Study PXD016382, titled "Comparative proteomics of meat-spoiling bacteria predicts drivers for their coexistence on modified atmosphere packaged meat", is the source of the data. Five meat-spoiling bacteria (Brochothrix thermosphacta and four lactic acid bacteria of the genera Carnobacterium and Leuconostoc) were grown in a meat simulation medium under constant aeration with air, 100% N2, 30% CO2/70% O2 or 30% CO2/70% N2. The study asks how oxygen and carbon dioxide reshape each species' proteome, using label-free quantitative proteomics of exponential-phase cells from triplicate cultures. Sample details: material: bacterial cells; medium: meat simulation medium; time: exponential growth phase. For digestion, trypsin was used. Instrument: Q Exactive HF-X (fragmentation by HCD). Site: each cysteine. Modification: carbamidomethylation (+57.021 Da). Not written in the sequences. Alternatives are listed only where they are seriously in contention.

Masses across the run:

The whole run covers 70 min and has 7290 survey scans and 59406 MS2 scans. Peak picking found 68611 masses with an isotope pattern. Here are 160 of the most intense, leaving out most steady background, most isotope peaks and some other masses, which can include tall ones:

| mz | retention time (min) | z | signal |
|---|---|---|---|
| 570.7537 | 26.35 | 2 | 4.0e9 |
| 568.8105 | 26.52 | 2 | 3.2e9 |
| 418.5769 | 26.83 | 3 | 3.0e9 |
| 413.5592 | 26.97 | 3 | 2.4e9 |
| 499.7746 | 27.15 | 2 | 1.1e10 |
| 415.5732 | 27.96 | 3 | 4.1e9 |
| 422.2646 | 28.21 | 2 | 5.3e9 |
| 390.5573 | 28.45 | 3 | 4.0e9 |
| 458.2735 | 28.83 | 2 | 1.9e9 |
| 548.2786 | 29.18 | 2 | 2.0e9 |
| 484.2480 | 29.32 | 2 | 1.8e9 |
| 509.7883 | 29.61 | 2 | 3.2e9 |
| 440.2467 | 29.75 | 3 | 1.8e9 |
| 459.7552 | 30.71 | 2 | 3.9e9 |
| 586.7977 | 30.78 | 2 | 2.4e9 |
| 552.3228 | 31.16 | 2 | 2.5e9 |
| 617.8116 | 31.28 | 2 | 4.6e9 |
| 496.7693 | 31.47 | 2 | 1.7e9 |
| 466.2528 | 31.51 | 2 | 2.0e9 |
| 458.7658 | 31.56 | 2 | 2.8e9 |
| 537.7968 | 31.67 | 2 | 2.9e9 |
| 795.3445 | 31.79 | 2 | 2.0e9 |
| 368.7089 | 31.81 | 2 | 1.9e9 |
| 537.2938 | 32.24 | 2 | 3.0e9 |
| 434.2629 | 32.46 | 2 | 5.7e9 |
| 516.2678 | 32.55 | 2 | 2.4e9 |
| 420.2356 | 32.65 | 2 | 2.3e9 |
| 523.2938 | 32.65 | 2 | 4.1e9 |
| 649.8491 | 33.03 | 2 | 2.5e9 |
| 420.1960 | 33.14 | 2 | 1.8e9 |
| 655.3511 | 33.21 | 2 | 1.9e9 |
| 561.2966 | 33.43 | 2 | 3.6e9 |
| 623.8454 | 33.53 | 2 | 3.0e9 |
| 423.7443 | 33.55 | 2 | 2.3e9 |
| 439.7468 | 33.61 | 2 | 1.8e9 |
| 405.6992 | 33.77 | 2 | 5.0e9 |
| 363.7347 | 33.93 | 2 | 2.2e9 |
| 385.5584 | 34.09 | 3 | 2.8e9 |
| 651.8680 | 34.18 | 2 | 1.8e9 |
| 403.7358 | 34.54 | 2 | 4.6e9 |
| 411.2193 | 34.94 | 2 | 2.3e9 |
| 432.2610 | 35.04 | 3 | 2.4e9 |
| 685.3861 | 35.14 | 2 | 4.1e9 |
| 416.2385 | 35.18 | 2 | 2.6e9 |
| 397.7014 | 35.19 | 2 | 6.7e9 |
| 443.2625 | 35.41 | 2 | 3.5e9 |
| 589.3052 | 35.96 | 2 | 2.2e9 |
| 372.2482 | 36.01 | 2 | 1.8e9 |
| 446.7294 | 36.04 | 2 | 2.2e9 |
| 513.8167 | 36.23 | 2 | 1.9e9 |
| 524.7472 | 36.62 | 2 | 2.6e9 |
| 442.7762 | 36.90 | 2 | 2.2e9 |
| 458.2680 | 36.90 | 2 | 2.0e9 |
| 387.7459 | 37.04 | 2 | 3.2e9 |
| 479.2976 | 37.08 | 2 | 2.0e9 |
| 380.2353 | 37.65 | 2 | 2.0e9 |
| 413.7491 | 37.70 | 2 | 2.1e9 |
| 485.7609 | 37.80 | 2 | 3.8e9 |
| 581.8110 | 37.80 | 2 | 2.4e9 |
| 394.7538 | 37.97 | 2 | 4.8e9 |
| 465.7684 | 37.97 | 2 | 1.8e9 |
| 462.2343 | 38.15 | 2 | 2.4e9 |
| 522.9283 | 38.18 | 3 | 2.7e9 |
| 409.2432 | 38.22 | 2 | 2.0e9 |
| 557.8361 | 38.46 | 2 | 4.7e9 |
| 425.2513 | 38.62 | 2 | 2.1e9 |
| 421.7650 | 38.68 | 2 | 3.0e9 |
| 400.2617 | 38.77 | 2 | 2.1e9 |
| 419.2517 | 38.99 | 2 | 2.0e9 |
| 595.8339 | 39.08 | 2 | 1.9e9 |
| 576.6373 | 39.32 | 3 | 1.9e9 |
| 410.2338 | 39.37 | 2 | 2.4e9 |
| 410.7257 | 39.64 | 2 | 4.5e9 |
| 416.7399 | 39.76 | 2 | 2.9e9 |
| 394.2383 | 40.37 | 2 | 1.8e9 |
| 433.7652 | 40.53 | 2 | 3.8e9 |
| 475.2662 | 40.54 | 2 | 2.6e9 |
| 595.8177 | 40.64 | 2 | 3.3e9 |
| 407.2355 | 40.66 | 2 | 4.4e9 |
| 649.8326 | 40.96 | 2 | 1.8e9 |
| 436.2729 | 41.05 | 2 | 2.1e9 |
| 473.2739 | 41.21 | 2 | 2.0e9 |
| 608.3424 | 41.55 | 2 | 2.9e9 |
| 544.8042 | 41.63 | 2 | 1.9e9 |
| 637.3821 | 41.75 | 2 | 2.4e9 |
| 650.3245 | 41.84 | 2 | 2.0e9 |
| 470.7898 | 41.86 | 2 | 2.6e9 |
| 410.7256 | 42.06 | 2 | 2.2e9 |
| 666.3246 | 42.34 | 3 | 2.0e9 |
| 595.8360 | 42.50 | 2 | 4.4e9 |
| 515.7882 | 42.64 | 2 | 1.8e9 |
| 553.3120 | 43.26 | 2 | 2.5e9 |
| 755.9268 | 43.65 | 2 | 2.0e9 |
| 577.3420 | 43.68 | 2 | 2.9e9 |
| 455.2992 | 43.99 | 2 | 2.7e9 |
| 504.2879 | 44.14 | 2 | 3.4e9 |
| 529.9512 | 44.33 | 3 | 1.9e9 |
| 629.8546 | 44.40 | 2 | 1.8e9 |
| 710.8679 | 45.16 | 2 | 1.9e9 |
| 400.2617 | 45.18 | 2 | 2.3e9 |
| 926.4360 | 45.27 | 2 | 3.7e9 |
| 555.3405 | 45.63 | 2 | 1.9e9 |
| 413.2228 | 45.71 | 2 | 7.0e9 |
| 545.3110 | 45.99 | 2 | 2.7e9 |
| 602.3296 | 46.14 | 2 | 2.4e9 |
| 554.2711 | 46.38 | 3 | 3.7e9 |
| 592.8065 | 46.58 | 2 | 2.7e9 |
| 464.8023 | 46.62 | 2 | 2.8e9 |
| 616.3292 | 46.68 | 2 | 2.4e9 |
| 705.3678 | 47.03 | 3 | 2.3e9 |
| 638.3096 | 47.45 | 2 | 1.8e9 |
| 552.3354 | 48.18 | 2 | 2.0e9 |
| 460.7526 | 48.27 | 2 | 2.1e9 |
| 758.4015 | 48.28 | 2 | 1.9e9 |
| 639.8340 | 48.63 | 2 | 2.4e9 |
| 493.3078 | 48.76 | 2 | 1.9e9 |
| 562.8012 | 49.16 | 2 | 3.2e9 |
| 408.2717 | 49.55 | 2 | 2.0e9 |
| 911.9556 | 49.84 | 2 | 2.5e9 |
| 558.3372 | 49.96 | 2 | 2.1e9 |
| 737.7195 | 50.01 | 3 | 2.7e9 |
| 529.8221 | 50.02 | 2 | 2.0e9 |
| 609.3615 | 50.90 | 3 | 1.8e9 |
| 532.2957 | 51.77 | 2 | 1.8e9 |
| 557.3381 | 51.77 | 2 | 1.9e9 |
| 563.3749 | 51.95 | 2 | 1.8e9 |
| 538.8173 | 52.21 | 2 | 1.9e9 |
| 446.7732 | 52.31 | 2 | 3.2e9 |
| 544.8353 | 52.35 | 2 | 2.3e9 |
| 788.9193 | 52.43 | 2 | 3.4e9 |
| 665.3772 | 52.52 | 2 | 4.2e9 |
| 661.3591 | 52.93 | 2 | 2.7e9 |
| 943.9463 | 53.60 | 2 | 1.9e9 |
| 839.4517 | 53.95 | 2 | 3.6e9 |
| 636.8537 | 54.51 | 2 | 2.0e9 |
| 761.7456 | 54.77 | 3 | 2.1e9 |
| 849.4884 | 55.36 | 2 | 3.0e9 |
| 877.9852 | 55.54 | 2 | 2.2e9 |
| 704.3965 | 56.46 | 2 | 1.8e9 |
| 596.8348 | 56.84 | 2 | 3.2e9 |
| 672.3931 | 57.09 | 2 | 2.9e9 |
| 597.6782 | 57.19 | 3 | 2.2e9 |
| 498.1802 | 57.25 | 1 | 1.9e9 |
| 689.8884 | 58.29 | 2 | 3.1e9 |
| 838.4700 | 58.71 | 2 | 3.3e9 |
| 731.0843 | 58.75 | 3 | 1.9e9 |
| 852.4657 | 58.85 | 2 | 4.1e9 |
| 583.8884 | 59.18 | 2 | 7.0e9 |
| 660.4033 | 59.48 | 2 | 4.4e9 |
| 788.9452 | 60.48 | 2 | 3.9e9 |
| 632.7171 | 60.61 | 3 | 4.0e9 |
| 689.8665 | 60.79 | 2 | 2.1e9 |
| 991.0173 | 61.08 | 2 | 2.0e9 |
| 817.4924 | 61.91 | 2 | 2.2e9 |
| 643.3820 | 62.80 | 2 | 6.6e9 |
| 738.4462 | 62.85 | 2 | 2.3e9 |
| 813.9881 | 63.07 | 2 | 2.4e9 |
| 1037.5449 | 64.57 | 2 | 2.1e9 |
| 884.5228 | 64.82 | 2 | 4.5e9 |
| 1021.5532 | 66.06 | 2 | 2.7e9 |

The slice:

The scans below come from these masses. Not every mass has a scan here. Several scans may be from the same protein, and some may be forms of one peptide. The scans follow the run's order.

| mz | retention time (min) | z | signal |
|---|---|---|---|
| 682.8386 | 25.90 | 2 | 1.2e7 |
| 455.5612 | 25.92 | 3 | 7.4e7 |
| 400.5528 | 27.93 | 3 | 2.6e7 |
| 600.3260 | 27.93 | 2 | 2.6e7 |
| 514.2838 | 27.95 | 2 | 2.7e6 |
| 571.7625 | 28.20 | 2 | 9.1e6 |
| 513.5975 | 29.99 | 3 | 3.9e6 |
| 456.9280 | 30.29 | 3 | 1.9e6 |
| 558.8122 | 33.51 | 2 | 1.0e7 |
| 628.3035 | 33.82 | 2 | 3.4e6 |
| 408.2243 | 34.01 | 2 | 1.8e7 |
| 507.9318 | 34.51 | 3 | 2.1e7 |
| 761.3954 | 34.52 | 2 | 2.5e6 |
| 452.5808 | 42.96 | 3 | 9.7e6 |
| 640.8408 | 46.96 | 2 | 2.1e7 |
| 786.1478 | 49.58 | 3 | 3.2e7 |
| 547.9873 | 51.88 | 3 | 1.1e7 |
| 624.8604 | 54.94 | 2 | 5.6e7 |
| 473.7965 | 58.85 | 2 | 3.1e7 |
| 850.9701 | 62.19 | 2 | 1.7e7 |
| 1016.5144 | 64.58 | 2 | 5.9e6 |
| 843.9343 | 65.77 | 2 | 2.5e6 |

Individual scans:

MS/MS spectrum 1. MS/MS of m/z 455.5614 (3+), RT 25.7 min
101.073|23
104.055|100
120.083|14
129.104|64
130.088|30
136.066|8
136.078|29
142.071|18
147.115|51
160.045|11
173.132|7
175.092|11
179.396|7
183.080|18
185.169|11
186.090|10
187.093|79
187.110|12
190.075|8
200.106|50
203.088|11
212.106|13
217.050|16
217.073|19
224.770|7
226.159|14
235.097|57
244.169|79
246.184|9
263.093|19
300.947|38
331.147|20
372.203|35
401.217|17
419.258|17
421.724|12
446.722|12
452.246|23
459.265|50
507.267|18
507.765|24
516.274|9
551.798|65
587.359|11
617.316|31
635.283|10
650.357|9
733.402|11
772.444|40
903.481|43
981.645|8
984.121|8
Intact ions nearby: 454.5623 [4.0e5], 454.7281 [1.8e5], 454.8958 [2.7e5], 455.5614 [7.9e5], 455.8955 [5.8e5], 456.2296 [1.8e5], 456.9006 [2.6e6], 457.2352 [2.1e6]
Labelled peaks:
y1 +K 147.12
y4 +PSQ 459.27
y5 +K 587.36
y7 +GQ 772.44
y8 +M 903.48
y8^2+ 452.25
y9^2+ +Q 516.27
y10^2+ +A 551.80
y11^2+ +M 617.32
b2 +MM 263.09
y1-18 129.10
y1-17 130.09
y9-18^2+ 507.27
y9-17^2+ 507.77
a2 235.10
internal MA-28 175.09
internal GQ 186.09
internal AQ 200.11
internal MA 203.09
internal KP 226.16
internal MAQ 331.15
imm(Q) 101.07
imm(M) 104.06
Peptide call: MMAQMGQKPSQK, probability 0.99
From: UPF0154 protein CNY62_12735 (CNY62_12735, A0A1D2KTL0)

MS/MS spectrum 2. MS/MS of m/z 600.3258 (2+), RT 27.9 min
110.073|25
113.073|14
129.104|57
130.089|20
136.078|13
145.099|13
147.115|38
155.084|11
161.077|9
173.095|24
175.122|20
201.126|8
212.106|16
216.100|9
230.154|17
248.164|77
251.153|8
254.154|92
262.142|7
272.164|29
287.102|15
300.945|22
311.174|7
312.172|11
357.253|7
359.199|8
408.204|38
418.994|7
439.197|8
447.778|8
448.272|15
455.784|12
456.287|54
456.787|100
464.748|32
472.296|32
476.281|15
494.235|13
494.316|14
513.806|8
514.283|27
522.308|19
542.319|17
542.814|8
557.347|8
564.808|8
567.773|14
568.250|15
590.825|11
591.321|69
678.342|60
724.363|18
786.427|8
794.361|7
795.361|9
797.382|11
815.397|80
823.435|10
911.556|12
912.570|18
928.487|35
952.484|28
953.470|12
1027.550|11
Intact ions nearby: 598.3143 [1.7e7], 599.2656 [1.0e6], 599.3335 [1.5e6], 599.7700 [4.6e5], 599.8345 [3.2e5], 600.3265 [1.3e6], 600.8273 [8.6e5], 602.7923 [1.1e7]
Labelled peaks:
y1 +K 147.12
y2 +T 248.16
y4 +VE 476.28
y6 +SD 678.34
y7 +H 815.40
y7^2+ 408.20
y8 +L 928.49
y8^2+ 464.75
y9 +V 1027.55
y9^2+ 514.28
y10^2+ +T 564.81
b2 +AT 173.10
b3 +V 272.16
b5 +LH 522.31
b8 +SDV 823.44
b9 +E 952.48
y1-18 129.10
y1-17 130.09
y2-18 230.15
y3-18 359.20
y7-18 797.38
b2-18 155.08
b3-18 254.15
a2 145.10
a5 494.32
parent-18^2+ 591.32
internal TV 201.13
internal LH 251.15
internal HSDV 439.20
imm(H) 110.07
Peptide call: ATVLHSDVETK, probability 0.99
From: DegV family protein (CNY62_07040, A0A1D2KJE1)

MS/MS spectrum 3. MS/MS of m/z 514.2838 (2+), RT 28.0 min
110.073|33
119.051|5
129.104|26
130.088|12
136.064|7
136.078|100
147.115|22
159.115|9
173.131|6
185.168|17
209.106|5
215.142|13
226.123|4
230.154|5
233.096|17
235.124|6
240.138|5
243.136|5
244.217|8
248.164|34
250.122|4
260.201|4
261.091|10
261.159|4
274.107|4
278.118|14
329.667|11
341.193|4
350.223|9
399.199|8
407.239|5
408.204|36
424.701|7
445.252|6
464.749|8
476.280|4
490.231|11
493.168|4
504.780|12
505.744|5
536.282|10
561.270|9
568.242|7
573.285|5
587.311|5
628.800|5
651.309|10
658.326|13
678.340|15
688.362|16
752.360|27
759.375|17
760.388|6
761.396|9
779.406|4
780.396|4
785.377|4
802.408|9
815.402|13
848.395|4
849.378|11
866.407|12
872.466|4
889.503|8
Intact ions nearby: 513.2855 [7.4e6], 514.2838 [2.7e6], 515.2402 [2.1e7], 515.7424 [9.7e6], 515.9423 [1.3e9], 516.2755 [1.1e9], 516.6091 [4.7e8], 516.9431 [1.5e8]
Compared with scan 2, this peptide measures about 172.08 Da lighter. The peaks in common include that scan's y1, y2, y4, y6, y7, y7^2+ and y8^2+. Moved by the same mass: that scan's b5 to 350.22 (b3 here), b9 to 780.40 (b7 here).
Labelled peaks:
y1 +K 147.12
y2 +T 248.16
y4 +VE 476.28
y6 +SD 678.34
y7 +H 815.40
y7^2+ 408.20
y8^2+ +L 464.75
b3 +VLH 350.22
b7 780.40
y1-18 129.10
y1-17 130.09
y2-18 230.15
y7-18^2+ 399.20
a2 185.17
imm(H) 110.07
Peptide call: VLHSDVETK, probability 0.99
From: DegV family protein (CNY62_07040, A0A1D2KJE1)

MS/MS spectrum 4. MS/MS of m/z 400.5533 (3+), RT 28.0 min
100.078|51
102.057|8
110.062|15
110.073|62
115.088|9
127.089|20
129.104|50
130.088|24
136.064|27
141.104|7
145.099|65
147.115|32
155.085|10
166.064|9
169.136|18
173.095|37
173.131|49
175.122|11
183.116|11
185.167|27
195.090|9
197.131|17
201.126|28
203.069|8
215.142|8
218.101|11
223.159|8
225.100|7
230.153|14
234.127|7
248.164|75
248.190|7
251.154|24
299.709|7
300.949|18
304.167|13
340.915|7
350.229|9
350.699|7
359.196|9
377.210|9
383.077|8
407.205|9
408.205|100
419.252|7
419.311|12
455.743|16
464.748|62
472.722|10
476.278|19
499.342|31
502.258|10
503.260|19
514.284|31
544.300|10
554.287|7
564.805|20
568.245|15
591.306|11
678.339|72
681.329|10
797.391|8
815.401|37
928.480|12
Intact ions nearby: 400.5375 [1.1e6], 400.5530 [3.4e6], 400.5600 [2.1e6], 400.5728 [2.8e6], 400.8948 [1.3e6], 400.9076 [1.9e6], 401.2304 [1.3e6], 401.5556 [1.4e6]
The same neutral mass as scan 2, in a different charge state and at about the same time. Recurring here: that scan's y4, y6, y7, y7^2+, y8, y8^2+, y9^2+ and y10^2+.
Labelled peaks:
y1 +K 147.12
y2 +T 248.16
y3 +E 377.21
y4 +V 476.28
y5 +D 591.31
y6 +S 678.34
y7 +H 815.40
y7^2+ 408.21
y8 +L 928.48
y8^2+ 464.75
y9^2+ +V 514.28
y10^2+ +T 564.81
b2 +AT 173.10
y1-18 129.10
y1-17 130.09
y2-18 230.15
y3-18 359.20
y7-18 797.39
y8-18^2+ 455.74
b2-18 155.09
a2 145.10
internal TV-28 173.13
internal TV-18 183.12
internal TV 201.13
internal SD 203.07
internal LH-28 223.16
internal HS 225.10
internal LH 251.15
imm(E) 102.06
imm(H) 110.07
Peptide call: ATVLHSDVETK, probability 0.99
From: DegV family protein (CNY62_07040, A0A1D2KJE1)

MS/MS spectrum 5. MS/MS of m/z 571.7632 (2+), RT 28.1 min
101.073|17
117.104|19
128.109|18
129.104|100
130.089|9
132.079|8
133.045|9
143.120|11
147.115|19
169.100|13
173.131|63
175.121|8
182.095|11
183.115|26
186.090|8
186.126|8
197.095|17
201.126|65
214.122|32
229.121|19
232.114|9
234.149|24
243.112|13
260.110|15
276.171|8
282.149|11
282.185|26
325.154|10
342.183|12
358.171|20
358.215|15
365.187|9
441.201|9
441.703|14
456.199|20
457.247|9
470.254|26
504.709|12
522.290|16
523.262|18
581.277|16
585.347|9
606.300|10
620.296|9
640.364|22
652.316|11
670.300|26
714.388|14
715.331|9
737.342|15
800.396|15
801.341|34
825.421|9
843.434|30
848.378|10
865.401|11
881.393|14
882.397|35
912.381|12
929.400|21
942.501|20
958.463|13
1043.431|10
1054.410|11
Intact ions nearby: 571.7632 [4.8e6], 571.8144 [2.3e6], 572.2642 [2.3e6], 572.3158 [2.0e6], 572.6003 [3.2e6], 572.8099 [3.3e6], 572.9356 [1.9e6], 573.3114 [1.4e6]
Labelled peaks:
y1 +K 147.12
y2 +S 234.15
y3 +M 365.19
y5 +SA 523.26
y6 +M(+15.99) 670.30
y7 +M 801.34
y8 +Q 929.40
b2 +VN 214.12
b3 +Q 342.18
y1-18 129.10
y1-17 130.09
y6-64 606.30
y7-64 737.34
y8-64 865.40
y8-17 912.38
b2-17 197.10
b3-17 325.15
b4-17 456.20
a2 186.13
imm(Q) 101.07
Peptide call: VNQMM(+15.99)SAMSK, probability 0.98
From: UPF0154 protein CNY62_12735 (CNY62_12735, A0A1D2KTL0)

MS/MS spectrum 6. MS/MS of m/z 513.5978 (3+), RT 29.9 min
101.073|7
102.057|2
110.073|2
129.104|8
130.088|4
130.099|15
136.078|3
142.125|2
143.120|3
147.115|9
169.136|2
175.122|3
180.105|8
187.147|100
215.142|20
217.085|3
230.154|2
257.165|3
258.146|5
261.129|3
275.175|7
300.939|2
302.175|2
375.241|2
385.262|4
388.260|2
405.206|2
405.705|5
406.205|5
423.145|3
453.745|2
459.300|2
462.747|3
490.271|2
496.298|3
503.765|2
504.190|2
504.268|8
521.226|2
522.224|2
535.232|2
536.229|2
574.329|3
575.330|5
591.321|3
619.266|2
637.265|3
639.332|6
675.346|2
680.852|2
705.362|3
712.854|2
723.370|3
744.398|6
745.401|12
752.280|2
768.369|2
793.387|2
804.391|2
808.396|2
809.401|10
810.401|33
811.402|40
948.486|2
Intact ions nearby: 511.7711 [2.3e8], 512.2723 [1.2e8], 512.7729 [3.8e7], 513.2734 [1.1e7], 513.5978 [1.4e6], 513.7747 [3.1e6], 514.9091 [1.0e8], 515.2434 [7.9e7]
Labelled peaks:
y1 +R 175.12
y3 +VT 375.24
y4 +D 490.27
y5 +T 591.32
y6 +N 705.36
y8 +DK 948.49
y11^2+ +SEI 639.33
y12^2+ +M(+15.99) 712.85
b2 +LM(+15.99) 261.13
y12-64^2+ 680.85
imm(E) 102.06
Peptide call: LM(+15.99)SEIDKNTDVTR with an M+1 precursor, probability 0.90
From: Cyclic-di-AMP phosphodiesterase (cdnD, A0A1D2KFL5)

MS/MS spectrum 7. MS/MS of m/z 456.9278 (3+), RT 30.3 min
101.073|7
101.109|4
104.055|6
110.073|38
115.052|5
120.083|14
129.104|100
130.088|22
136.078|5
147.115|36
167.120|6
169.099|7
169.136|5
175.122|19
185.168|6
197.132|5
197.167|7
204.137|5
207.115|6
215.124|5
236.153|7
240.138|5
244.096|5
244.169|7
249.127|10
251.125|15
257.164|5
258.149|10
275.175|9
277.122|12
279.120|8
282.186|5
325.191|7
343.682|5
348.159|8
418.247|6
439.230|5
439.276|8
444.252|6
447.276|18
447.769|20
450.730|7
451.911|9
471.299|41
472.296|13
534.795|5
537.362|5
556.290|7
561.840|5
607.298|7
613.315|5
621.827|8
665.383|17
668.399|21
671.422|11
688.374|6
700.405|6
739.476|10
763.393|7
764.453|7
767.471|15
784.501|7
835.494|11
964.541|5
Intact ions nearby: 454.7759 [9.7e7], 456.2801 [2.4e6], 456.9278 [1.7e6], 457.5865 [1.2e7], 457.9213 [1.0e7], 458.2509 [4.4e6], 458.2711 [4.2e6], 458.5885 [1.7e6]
Labelled peaks:
y1 +K 147.12
y4 +PEA 444.25
y6 +KQ 700.41
b2 +GG 115.05
y1-17 130.09
y8-18^2+ 447.77
y10-17^2+ 561.84
Peptide call: GGDQVVIKQPEAK, probability 0.90
From: Cyclic-di-AMP phosphodiesterase (cdnD, A0A1D2KFL5)

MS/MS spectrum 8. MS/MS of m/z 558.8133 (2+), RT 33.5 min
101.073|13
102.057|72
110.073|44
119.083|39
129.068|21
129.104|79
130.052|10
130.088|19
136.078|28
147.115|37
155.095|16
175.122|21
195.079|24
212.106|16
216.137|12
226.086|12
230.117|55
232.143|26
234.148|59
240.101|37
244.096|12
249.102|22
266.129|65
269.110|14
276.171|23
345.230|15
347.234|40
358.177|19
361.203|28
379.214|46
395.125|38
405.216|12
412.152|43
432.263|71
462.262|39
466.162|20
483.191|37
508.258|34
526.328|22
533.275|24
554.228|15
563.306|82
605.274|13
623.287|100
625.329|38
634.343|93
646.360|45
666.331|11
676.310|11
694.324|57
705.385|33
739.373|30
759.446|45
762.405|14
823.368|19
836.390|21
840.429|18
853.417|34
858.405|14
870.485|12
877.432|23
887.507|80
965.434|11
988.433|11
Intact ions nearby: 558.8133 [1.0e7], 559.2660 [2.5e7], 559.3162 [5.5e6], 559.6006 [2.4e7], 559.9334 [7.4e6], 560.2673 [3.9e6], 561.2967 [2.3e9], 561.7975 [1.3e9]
Labelled peaks:
y1 +R 175.12
y2 +T 276.17
y3 +E 405.22
y4 +Q 533.28
y5 +L 646.36
y6 +L 759.45
y7 +Q 887.51
b2 +TQ 230.12
b3 +Q 358.18
y7-17 870.49
b2-18 212.11
imm(Q) 101.07
imm(E) 102.06
Peptide call: TQQLLQETR, probability 0.99
From: MurR/RpiR family transcriptional regulator (CNY62_06670, A0A1D2LF25)
Another precursor seems to contribute: HQLEDAENNYDLSK [z=3] - y1 147.12, y2 234.15, b2 266.13, y3 347.23, b3 379.21, y4 462.26, b4 508.26, b5 623.29, y5 625.33, b6 694.32, y6 739.37, b7 823.37, y7 853.42

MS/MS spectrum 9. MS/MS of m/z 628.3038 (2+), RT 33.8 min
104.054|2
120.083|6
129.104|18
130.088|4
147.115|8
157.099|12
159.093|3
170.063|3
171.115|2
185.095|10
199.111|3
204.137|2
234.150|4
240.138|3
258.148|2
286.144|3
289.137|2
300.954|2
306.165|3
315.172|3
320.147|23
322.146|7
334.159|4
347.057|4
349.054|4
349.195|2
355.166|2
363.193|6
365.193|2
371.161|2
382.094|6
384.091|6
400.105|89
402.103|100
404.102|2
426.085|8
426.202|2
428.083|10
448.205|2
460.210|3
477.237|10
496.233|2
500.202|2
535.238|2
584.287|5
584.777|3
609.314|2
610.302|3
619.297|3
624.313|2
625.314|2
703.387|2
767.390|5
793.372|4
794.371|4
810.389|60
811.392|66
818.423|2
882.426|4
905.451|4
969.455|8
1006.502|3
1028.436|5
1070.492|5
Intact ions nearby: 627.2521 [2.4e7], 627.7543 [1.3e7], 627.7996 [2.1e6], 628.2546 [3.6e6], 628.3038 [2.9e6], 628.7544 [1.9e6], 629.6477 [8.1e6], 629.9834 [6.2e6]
Labelled peaks:
y1 +K 147.12
y3 +AM 349.20
y4 +M(+15.99) 496.23
y5 +L 609.31
y7 +GT 767.39
y8 +D 882.43
y9 +S 969.46
y10 +T 1070.49
b2 +SP 185.10
b3 +T 286.14
y1-18 129.10
y1-17 130.09
y7-64 703.39
y8-64 818.42
y9-64 905.45
y10-64 1006.50
b4-18 355.17
a2 157.10
a3 258.15
imm(M) 104.05
Peptide call: SPTSDGTLM(+15.99)AMK with an M+1 precursor, probability 0.90
From: Cysteine desulfurase (CNY62_09260, A0A1D2KXT7)

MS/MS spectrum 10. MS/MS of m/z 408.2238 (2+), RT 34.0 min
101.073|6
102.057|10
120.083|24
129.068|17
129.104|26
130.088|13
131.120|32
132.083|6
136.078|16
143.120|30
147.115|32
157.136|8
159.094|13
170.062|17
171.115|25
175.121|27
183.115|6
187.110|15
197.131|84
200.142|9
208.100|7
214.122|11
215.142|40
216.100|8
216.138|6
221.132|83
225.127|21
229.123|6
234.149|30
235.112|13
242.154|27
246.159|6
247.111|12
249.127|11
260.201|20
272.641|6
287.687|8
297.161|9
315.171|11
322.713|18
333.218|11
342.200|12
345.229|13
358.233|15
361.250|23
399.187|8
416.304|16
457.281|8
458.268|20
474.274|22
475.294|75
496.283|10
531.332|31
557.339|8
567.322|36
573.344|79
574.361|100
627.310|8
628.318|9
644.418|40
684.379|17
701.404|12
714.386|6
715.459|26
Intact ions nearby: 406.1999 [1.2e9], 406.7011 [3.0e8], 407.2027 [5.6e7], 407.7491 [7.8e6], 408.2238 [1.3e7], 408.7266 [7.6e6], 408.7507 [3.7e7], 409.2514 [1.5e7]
Labelled peaks:
y1 +K 147.12
y2 +S 234.15
y3 +V 333.22
y4 +Y 496.28
y5 +A 567.32
y6 +F 714.39
b2 +TF 249.13
y1-18 129.10
y1-17 130.09
y2-18 216.14
a2 221.13
imm(F) 120.08
imm(Y) 136.08
Peptide call: TFAYVSK, probability 0.99
From: Bifunctional oligoribonuclease/PAP phosphatase NrnA (CNY62_08760, A0A1D2K8M1)

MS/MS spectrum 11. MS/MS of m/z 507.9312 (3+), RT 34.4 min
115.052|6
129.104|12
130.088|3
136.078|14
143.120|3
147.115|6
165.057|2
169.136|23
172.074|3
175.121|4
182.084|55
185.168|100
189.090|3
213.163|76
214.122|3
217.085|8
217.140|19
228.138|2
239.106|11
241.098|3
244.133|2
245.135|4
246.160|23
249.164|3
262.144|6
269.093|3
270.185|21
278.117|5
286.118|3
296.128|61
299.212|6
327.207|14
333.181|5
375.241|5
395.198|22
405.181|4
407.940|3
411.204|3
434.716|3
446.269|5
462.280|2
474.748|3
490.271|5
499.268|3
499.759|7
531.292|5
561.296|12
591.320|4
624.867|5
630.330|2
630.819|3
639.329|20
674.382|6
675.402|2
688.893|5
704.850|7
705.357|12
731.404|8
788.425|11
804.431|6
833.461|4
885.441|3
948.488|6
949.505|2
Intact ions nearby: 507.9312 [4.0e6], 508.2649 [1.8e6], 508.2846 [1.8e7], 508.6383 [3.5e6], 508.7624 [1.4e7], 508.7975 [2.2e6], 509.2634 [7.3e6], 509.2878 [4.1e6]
Labelled peaks:
y1 +R 175.12
y3 +VT 375.24
y4 +D 490.27
y5 +T 591.32
y6 +N 705.36
y7 +K 833.46
y8 +D 948.49
y8^2+ 474.75
y9^2+ +I 531.29
y11^2+ +SE 639.33
y12^2+ +M 704.85
b2 +LM 245.14
y11-18^2+ 630.33
y11-17^2+ 630.82
a2 217.14
Peptide call: LMSEIDKNTDVTR, probability 0.90
From: Cyclic-di-AMP phosphodiesterase (cdnD, A0A1D2KFL5)
Another precursor seems to contribute: GGNGGLDLADK [z=2] - b2 115.05, y1 147.12, y2 262.14, b4 286.12, y3 333.18, y4 446.27, y5 561.30, y6 674.38, y7 731.40, y8 788.43

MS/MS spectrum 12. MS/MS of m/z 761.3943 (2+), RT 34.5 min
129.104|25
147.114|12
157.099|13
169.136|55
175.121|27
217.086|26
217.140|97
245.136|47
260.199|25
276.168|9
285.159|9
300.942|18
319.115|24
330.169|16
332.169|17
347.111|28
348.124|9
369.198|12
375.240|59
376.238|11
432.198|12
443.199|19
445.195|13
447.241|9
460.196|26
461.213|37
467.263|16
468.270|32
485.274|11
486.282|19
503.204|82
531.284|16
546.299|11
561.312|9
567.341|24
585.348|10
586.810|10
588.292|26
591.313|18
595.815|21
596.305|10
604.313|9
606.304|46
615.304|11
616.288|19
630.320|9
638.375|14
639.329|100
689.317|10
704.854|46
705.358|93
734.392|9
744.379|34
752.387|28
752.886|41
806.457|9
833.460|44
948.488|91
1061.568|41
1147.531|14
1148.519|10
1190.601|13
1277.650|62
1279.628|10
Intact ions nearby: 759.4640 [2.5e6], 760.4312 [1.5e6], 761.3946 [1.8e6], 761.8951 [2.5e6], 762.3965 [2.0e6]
Same neutral mass as scan 11, in a different charge state and at about the same time. Shared peaks include scan 11's y3, y5, y6, y7, y8, y9^2+, y11^2+ and y12^2+.
Labelled peaks:
y1 +R 175.12
y2 +T 276.17
y3 +V 375.24
y5 +TD 591.31
y6 +N 705.36
y7 +K 833.46
y8 +D 948.49
y9 +I 1061.57
y9^2+ 531.28
y10 +E 1190.60
y10^2+ 595.82
y11 +S 1277.65
y11^2+ 639.33
y12^2+ +M 704.85
b2 +LM 245.14
b3 +S 332.17
b4 +E 461.21
b6 +ID 689.32
b10 1147.53
y10-18^2+ 586.81
y11-18^2+ 630.32
b4-18 443.20
b11-17^2+ 615.30
a2 217.14
parent-18^2+ 752.39
parent-17^2+ 752.89
internal SE 217.09
internal SEI 330.17
internal MSE 348.12
Peptide call: LMSEIDKNTDVTR, probability 0.99
From: Cyclic-di-AMP phosphodiesterase (cdnD, A0A1D2KFL5)

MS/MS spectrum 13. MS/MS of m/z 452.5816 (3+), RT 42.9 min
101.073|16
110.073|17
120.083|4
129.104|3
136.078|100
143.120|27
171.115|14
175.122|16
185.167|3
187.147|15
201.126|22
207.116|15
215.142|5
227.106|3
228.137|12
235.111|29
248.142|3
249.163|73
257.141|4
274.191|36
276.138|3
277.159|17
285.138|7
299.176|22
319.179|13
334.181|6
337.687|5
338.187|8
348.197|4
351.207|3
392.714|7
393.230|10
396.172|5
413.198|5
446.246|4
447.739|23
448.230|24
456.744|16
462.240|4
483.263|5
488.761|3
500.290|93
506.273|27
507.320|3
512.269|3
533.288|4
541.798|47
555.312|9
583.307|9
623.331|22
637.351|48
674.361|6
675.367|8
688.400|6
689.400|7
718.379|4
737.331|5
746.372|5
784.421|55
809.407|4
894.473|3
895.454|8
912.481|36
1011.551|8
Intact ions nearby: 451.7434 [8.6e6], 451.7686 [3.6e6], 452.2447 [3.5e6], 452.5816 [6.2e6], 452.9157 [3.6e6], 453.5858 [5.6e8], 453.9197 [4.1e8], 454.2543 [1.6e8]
Labelled peaks: none made
Peptide call: no confident match

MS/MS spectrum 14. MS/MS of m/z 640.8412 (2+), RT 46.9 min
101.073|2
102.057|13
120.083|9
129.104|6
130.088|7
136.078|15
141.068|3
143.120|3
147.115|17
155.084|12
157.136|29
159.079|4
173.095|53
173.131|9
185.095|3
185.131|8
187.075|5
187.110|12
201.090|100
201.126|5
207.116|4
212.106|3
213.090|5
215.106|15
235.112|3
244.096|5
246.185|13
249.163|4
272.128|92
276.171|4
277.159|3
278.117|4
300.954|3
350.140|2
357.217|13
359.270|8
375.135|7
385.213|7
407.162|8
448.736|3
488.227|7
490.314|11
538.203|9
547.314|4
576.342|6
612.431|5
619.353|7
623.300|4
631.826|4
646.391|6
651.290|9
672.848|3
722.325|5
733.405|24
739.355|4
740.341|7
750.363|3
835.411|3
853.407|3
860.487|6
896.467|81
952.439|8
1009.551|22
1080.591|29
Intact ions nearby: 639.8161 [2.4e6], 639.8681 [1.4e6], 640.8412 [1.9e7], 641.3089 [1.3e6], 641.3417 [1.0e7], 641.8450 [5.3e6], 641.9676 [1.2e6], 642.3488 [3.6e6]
Labelled peaks:
y1 +K 147.12
y2 +V 246.19
y3 +I 359.27
y4 +M 490.31
y5 +E 619.35
y6 +N 733.41
y7 +Y 896.47
y7^2+ 448.74
y8 +I 1009.55
y9 +A 1080.59
b2 +AE 201.09
b3 +A 272.13
b4 +I 385.21
y1-18 129.10
y1-17 130.09
a2 173.10
a4 357.22
internal AI-28 157.14
internal AI 185.13
internal NE 244.10
internal IY-28 249.16
internal IY 277.16
internal YN 278.12
internal YNE 407.16
internal NEMI 488.23
internal YNEM 538.20
imm(E) 102.06
imm(Y) 136.08
Peptide call: AEAIYNEMIVK, probability 0.99
From: DegV family protein (CNY62_07040, A0A1D2KJE1)

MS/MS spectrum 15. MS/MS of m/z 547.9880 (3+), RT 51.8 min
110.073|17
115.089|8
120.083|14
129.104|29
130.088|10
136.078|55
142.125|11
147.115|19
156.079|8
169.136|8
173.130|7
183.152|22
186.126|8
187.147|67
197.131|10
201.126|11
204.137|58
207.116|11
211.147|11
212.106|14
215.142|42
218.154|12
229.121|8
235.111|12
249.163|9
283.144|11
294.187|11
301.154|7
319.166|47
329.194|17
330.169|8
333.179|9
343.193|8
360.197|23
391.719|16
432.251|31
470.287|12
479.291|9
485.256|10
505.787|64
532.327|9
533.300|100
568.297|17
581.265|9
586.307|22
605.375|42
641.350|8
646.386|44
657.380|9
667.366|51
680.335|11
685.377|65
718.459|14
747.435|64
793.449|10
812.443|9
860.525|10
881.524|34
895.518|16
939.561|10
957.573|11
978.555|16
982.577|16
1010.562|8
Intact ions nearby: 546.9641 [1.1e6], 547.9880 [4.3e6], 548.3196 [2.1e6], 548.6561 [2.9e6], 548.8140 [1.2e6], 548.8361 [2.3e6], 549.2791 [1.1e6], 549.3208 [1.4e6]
Labelled peaks:
y1 +K 147.12
y2 +G 204.14
y3 +D 319.17
y4 +I 432.25
y5 +T 533.30
y6 +I 646.39
y7 +T 747.44
y8 +L 860.53
y9 +P 957.57
y9^2+ 479.29
b2 +YA 235.11
b4 +IH 485.26
b5 +T 586.31
b6 +V 685.38
b6^2+ 343.19
b7^2+ +P 391.72
b8 +L 895.52
y1-18 129.10
y1-17 130.09
y2-18 186.13
y3-18 301.15
y9-18 939.56
y9-18^2+ 470.29
b5-18 568.30
b6-18 667.37
b9-18 978.56
a2 207.12
a6 657.38
internal VP-28 169.14
internal TV-28 173.13
internal PL-28 183.15
internal LT-28 187.15
internal VP 197.13
internal TV 201.13
internal PL 211.15
internal LT 215.14
internal ID 229.12
internal TID 330.17
imm(H) 110.07
imm(Y) 136.08
Peptide call: YAIHTVPLTITIDGK, probability 0.99
From: DegV family protein (CNY62_07040, A0A1D2KJE1)

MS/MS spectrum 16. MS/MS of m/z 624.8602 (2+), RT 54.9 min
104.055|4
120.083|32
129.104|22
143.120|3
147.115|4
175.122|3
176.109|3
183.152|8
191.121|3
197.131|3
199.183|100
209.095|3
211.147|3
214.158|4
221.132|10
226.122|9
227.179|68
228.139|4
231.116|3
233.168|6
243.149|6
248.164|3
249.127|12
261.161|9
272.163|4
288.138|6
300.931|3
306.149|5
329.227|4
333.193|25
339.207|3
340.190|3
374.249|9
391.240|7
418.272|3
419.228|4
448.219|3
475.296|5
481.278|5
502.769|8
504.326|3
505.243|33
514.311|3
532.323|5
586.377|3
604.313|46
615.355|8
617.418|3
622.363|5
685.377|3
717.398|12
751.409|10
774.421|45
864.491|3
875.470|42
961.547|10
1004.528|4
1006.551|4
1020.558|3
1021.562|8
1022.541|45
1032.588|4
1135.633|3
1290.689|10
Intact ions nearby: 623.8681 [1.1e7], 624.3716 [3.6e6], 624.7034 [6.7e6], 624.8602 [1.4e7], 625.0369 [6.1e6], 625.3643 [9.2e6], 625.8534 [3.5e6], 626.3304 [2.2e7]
Labelled peaks:
y1 +R 175.12
y3 +TG 333.19
y4 +D 448.22
y5 +G 505.24
y6 +V 604.31
y7 +I 717.40
y8 +G 774.42
y9 +T 875.47
y10 +F 1022.54
y11 +L 1135.63
b2 +LL 227.18
b3 +F 374.25
b4 +T 475.30
b5 +G 532.32
y10-18 1004.53
y10-18^2+ 502.77
b5-18 514.31
a2 199.18
a5 504.33
internal FT-28 221.13
internal FT-18 231.12
internal FT 249.13
internal TGI 272.16
internal FTG-18 288.14
internal FTG 306.15
imm(F) 120.08
Peptide call: LLFTGIVGDTGR, probability 0.99
From: Bifunctional oligoribonuclease/PAP phosphatase NrnA (CNY62_08760, A0A1D2K8M1)
Another precursor seems to contribute: LIINKPTMPIEFTLNK [z=3] - y1 147.12, y2 261.16, y5 622.36, y6 751.41, y7 864.49, y8 961.55, y11 1290.69

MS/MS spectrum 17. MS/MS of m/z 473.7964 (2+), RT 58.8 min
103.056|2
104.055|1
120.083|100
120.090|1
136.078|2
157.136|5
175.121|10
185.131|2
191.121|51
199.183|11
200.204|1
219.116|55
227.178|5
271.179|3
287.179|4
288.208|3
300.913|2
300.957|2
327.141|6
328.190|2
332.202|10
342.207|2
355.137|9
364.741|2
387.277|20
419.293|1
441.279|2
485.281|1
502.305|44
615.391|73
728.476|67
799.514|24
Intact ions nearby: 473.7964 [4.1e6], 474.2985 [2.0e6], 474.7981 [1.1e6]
Labelled peaks:
y1 +R 175.12
y2 +I 288.21
y3 +V 387.28
y4 +D 502.31
y5 +L 615.39
y6 +I 728.48
y6^2+ 364.74
y7 +A 799.51
b2 +FA 219.12
b3 +I 332.20
y2-17 271.18
y4-17 485.28
a2 191.12
internal AI-28 157.14
internal AI 185.13
internal IL-28 199.18
internal IL 227.18
internal LDV 328.19
internal ILD 342.21
internal ILDV 441.28
imm(F) 120.08
Peptide call: FAILDVIR, probability 0.99
From: Cyclic-di-AMP phosphodiesterase (cdnD, A0A1D2KFL5)

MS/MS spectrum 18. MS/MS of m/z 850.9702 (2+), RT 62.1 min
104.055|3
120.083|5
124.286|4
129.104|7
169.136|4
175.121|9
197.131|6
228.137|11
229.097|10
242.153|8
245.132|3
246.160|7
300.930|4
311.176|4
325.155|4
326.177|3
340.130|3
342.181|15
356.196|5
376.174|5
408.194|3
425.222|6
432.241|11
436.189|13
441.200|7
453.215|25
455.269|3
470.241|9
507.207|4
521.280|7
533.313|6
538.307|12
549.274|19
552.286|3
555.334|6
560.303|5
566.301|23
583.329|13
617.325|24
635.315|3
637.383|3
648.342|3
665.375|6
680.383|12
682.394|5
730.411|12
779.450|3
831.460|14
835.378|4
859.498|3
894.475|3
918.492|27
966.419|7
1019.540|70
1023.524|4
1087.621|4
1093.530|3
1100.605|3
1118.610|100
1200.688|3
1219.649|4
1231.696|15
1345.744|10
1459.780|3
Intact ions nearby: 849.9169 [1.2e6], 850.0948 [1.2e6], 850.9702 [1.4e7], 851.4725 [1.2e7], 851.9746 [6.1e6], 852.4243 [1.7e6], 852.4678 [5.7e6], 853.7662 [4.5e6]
Labelled peaks:
y1 +R 175.12
y2 +A 246.16
y3 +W 432.24
y4 +Q 560.30
y5 +G 617.33
y6 +L 730.41
y7 +T 831.46
y8 +S 918.49
y9 +T 1019.54
y10 +V 1118.61
y11 +I 1231.70
y12 +N 1345.74
y13 +N 1459.78
b3 +GAL 242.15
b4 +N 356.20
b5 +N 470.24
b6 +I 583.33
b7 +V 682.39
y10-18 1100.61
b5-17 453.22
b6-17 566.30
b7-17 665.38
a6 555.33
internal LN 228.14
internal NN 229.10
internal LNN 342.18
internal LNNI 455.27
Peptide call: GALNNIVTSTLGQWAR, probability 0.99
From: Cyclic-di-AMP phosphodiesterase (cdnD, A0A1D2KFL5)

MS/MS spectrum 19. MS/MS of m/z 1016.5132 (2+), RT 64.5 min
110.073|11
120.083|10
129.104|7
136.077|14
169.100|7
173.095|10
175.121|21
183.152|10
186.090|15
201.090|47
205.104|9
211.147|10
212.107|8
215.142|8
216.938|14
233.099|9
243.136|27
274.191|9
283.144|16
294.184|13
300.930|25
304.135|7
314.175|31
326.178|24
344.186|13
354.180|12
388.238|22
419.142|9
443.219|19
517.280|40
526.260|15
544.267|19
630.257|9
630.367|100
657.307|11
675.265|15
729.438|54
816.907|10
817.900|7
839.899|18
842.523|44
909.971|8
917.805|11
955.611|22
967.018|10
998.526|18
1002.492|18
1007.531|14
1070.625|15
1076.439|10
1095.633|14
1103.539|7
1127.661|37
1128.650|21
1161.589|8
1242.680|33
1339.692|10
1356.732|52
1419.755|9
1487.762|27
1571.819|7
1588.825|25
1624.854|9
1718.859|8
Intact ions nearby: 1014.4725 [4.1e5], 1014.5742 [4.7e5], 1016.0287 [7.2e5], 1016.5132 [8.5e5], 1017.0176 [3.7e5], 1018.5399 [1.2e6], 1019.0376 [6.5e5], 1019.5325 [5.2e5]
Labelled peaks: none made
Peptide call: none found

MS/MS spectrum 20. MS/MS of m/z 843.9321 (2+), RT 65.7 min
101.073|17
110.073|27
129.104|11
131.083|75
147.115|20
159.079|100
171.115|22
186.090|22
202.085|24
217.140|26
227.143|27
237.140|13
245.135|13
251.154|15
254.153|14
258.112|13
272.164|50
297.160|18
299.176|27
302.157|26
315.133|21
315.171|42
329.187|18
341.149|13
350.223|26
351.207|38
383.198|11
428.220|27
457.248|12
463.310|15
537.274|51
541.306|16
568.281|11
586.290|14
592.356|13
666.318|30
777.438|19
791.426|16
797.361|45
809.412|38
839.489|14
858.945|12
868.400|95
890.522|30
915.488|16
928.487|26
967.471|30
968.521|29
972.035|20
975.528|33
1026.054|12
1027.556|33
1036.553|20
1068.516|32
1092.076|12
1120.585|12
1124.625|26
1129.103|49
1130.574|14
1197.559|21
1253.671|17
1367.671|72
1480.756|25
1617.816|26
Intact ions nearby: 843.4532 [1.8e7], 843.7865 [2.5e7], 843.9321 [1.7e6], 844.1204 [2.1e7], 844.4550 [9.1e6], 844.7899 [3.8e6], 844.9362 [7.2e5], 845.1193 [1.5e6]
Labelled peaks:
y7 839.49
y10 +GVE 1124.63
y11 +E 1253.67
b2 +ML 245.14
b3 +G 302.16
a2 217.14
Peptide call: MLGMEGVEASFVLFR with an M+1 precursor, probability 0.80
From: Cyclic-di-AMP phosphodiesterase (cdnD, A0A1D2KFL5), if the peptide is right

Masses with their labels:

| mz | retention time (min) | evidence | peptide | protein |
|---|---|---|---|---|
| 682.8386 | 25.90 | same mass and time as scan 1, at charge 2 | MMAQMGQKPSQK | UPF0154 protein CNY62_12735 (A0A1D2KTL0) |
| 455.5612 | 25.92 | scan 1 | MMAQMGQKPSQK | UPF0154 protein CNY62_12735 (A0A1D2KTL0) |
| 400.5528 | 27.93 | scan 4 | ATVLHSDVETK | DegV family protein (A0A1D2KJE1) |
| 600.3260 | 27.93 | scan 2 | ATVLHSDVETK | DegV family protein (A0A1D2KJE1) |
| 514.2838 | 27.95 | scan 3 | VLHSDVETK | DegV family protein (A0A1D2KJE1) |
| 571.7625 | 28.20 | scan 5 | VNQMM(+15.99)SAMSK | UPF0154 protein CNY62_12735 (A0A1D2KTL0) |
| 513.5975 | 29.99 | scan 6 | LM(+15.99)SEIDKNTDVTR with an M+1 precursor | cdnD |
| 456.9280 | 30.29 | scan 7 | GGDQVVIKQPEAK | cdnD |
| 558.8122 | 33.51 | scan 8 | TQQLLQETR | MurR/RpiR family transcriptional regulator (A0A1D2LF25) |
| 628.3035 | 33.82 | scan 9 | SPTSDGTLM(+15.99)AMK with an M+1 precursor | Cysteine desulfurase (A0A1D2KXT7) |
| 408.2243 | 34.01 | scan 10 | TFAYVSK | Bifunctional oligoribonuclease/PAP phosphatase NrnA (A0A1D2K8M1) |
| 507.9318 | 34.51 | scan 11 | LMSEIDKNTDVTR | cdnD |
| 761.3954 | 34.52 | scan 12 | LMSEIDKNTDVTR | cdnD |
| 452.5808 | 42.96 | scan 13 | unlabelled | - |
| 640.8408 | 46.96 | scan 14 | AEAIYNEMIVK | DegV family protein (A0A1D2KJE1) |
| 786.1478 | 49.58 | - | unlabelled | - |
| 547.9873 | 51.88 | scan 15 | YAIHTVPLTITIDGK | DegV family protein (A0A1D2KJE1) |
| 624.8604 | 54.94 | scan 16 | LLFTGIVGDTGR | Bifunctional oligoribonuclease/PAP phosphatase NrnA (A0A1D2K8M1) |
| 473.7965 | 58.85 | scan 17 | FAILDVIR | cdnD |
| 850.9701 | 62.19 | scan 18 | GALNNIVTSTLGQWAR | cdnD |
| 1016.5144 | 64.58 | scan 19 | unlabelled | - |
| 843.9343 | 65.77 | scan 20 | MLGMEGVEASFVLFR with an M+1 precursor (uncertain) | cdnD, if the peptide is right |

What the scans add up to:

- Scans 1 and 5: 2 peptides of UPF0154 protein CNY62_12735 (CNY62_12735, A0A1D2KTL0). These scans cover residues 47-58 and 60-69 of its 86 residues.
- Scans 2, 3, 4, 14 and 15: 4 peptides of DegV family protein (CNY62_07040, A0A1D2KJE1). These scans cover residues 21-35 and 228-249 of its 280 residues.
- Scans 6, 7, 11, 12, 17 and 18: 4 peptides of Cyclic-di-AMP phosphodiesterase (cdnD, A0A1D2KFL5). These scans cover residues 200-215, 246-253, 294-306 and 388-400 of its 659 residues. Scan 20 may belong here too.
- Scans 10 and 16: 2 peptides of Bifunctional oligoribonuclease/PAP phosphatase NrnA (CNY62_08760, A0A1D2K8M1). These scans cover residues 147-158 and 168-174 of its 309 residues.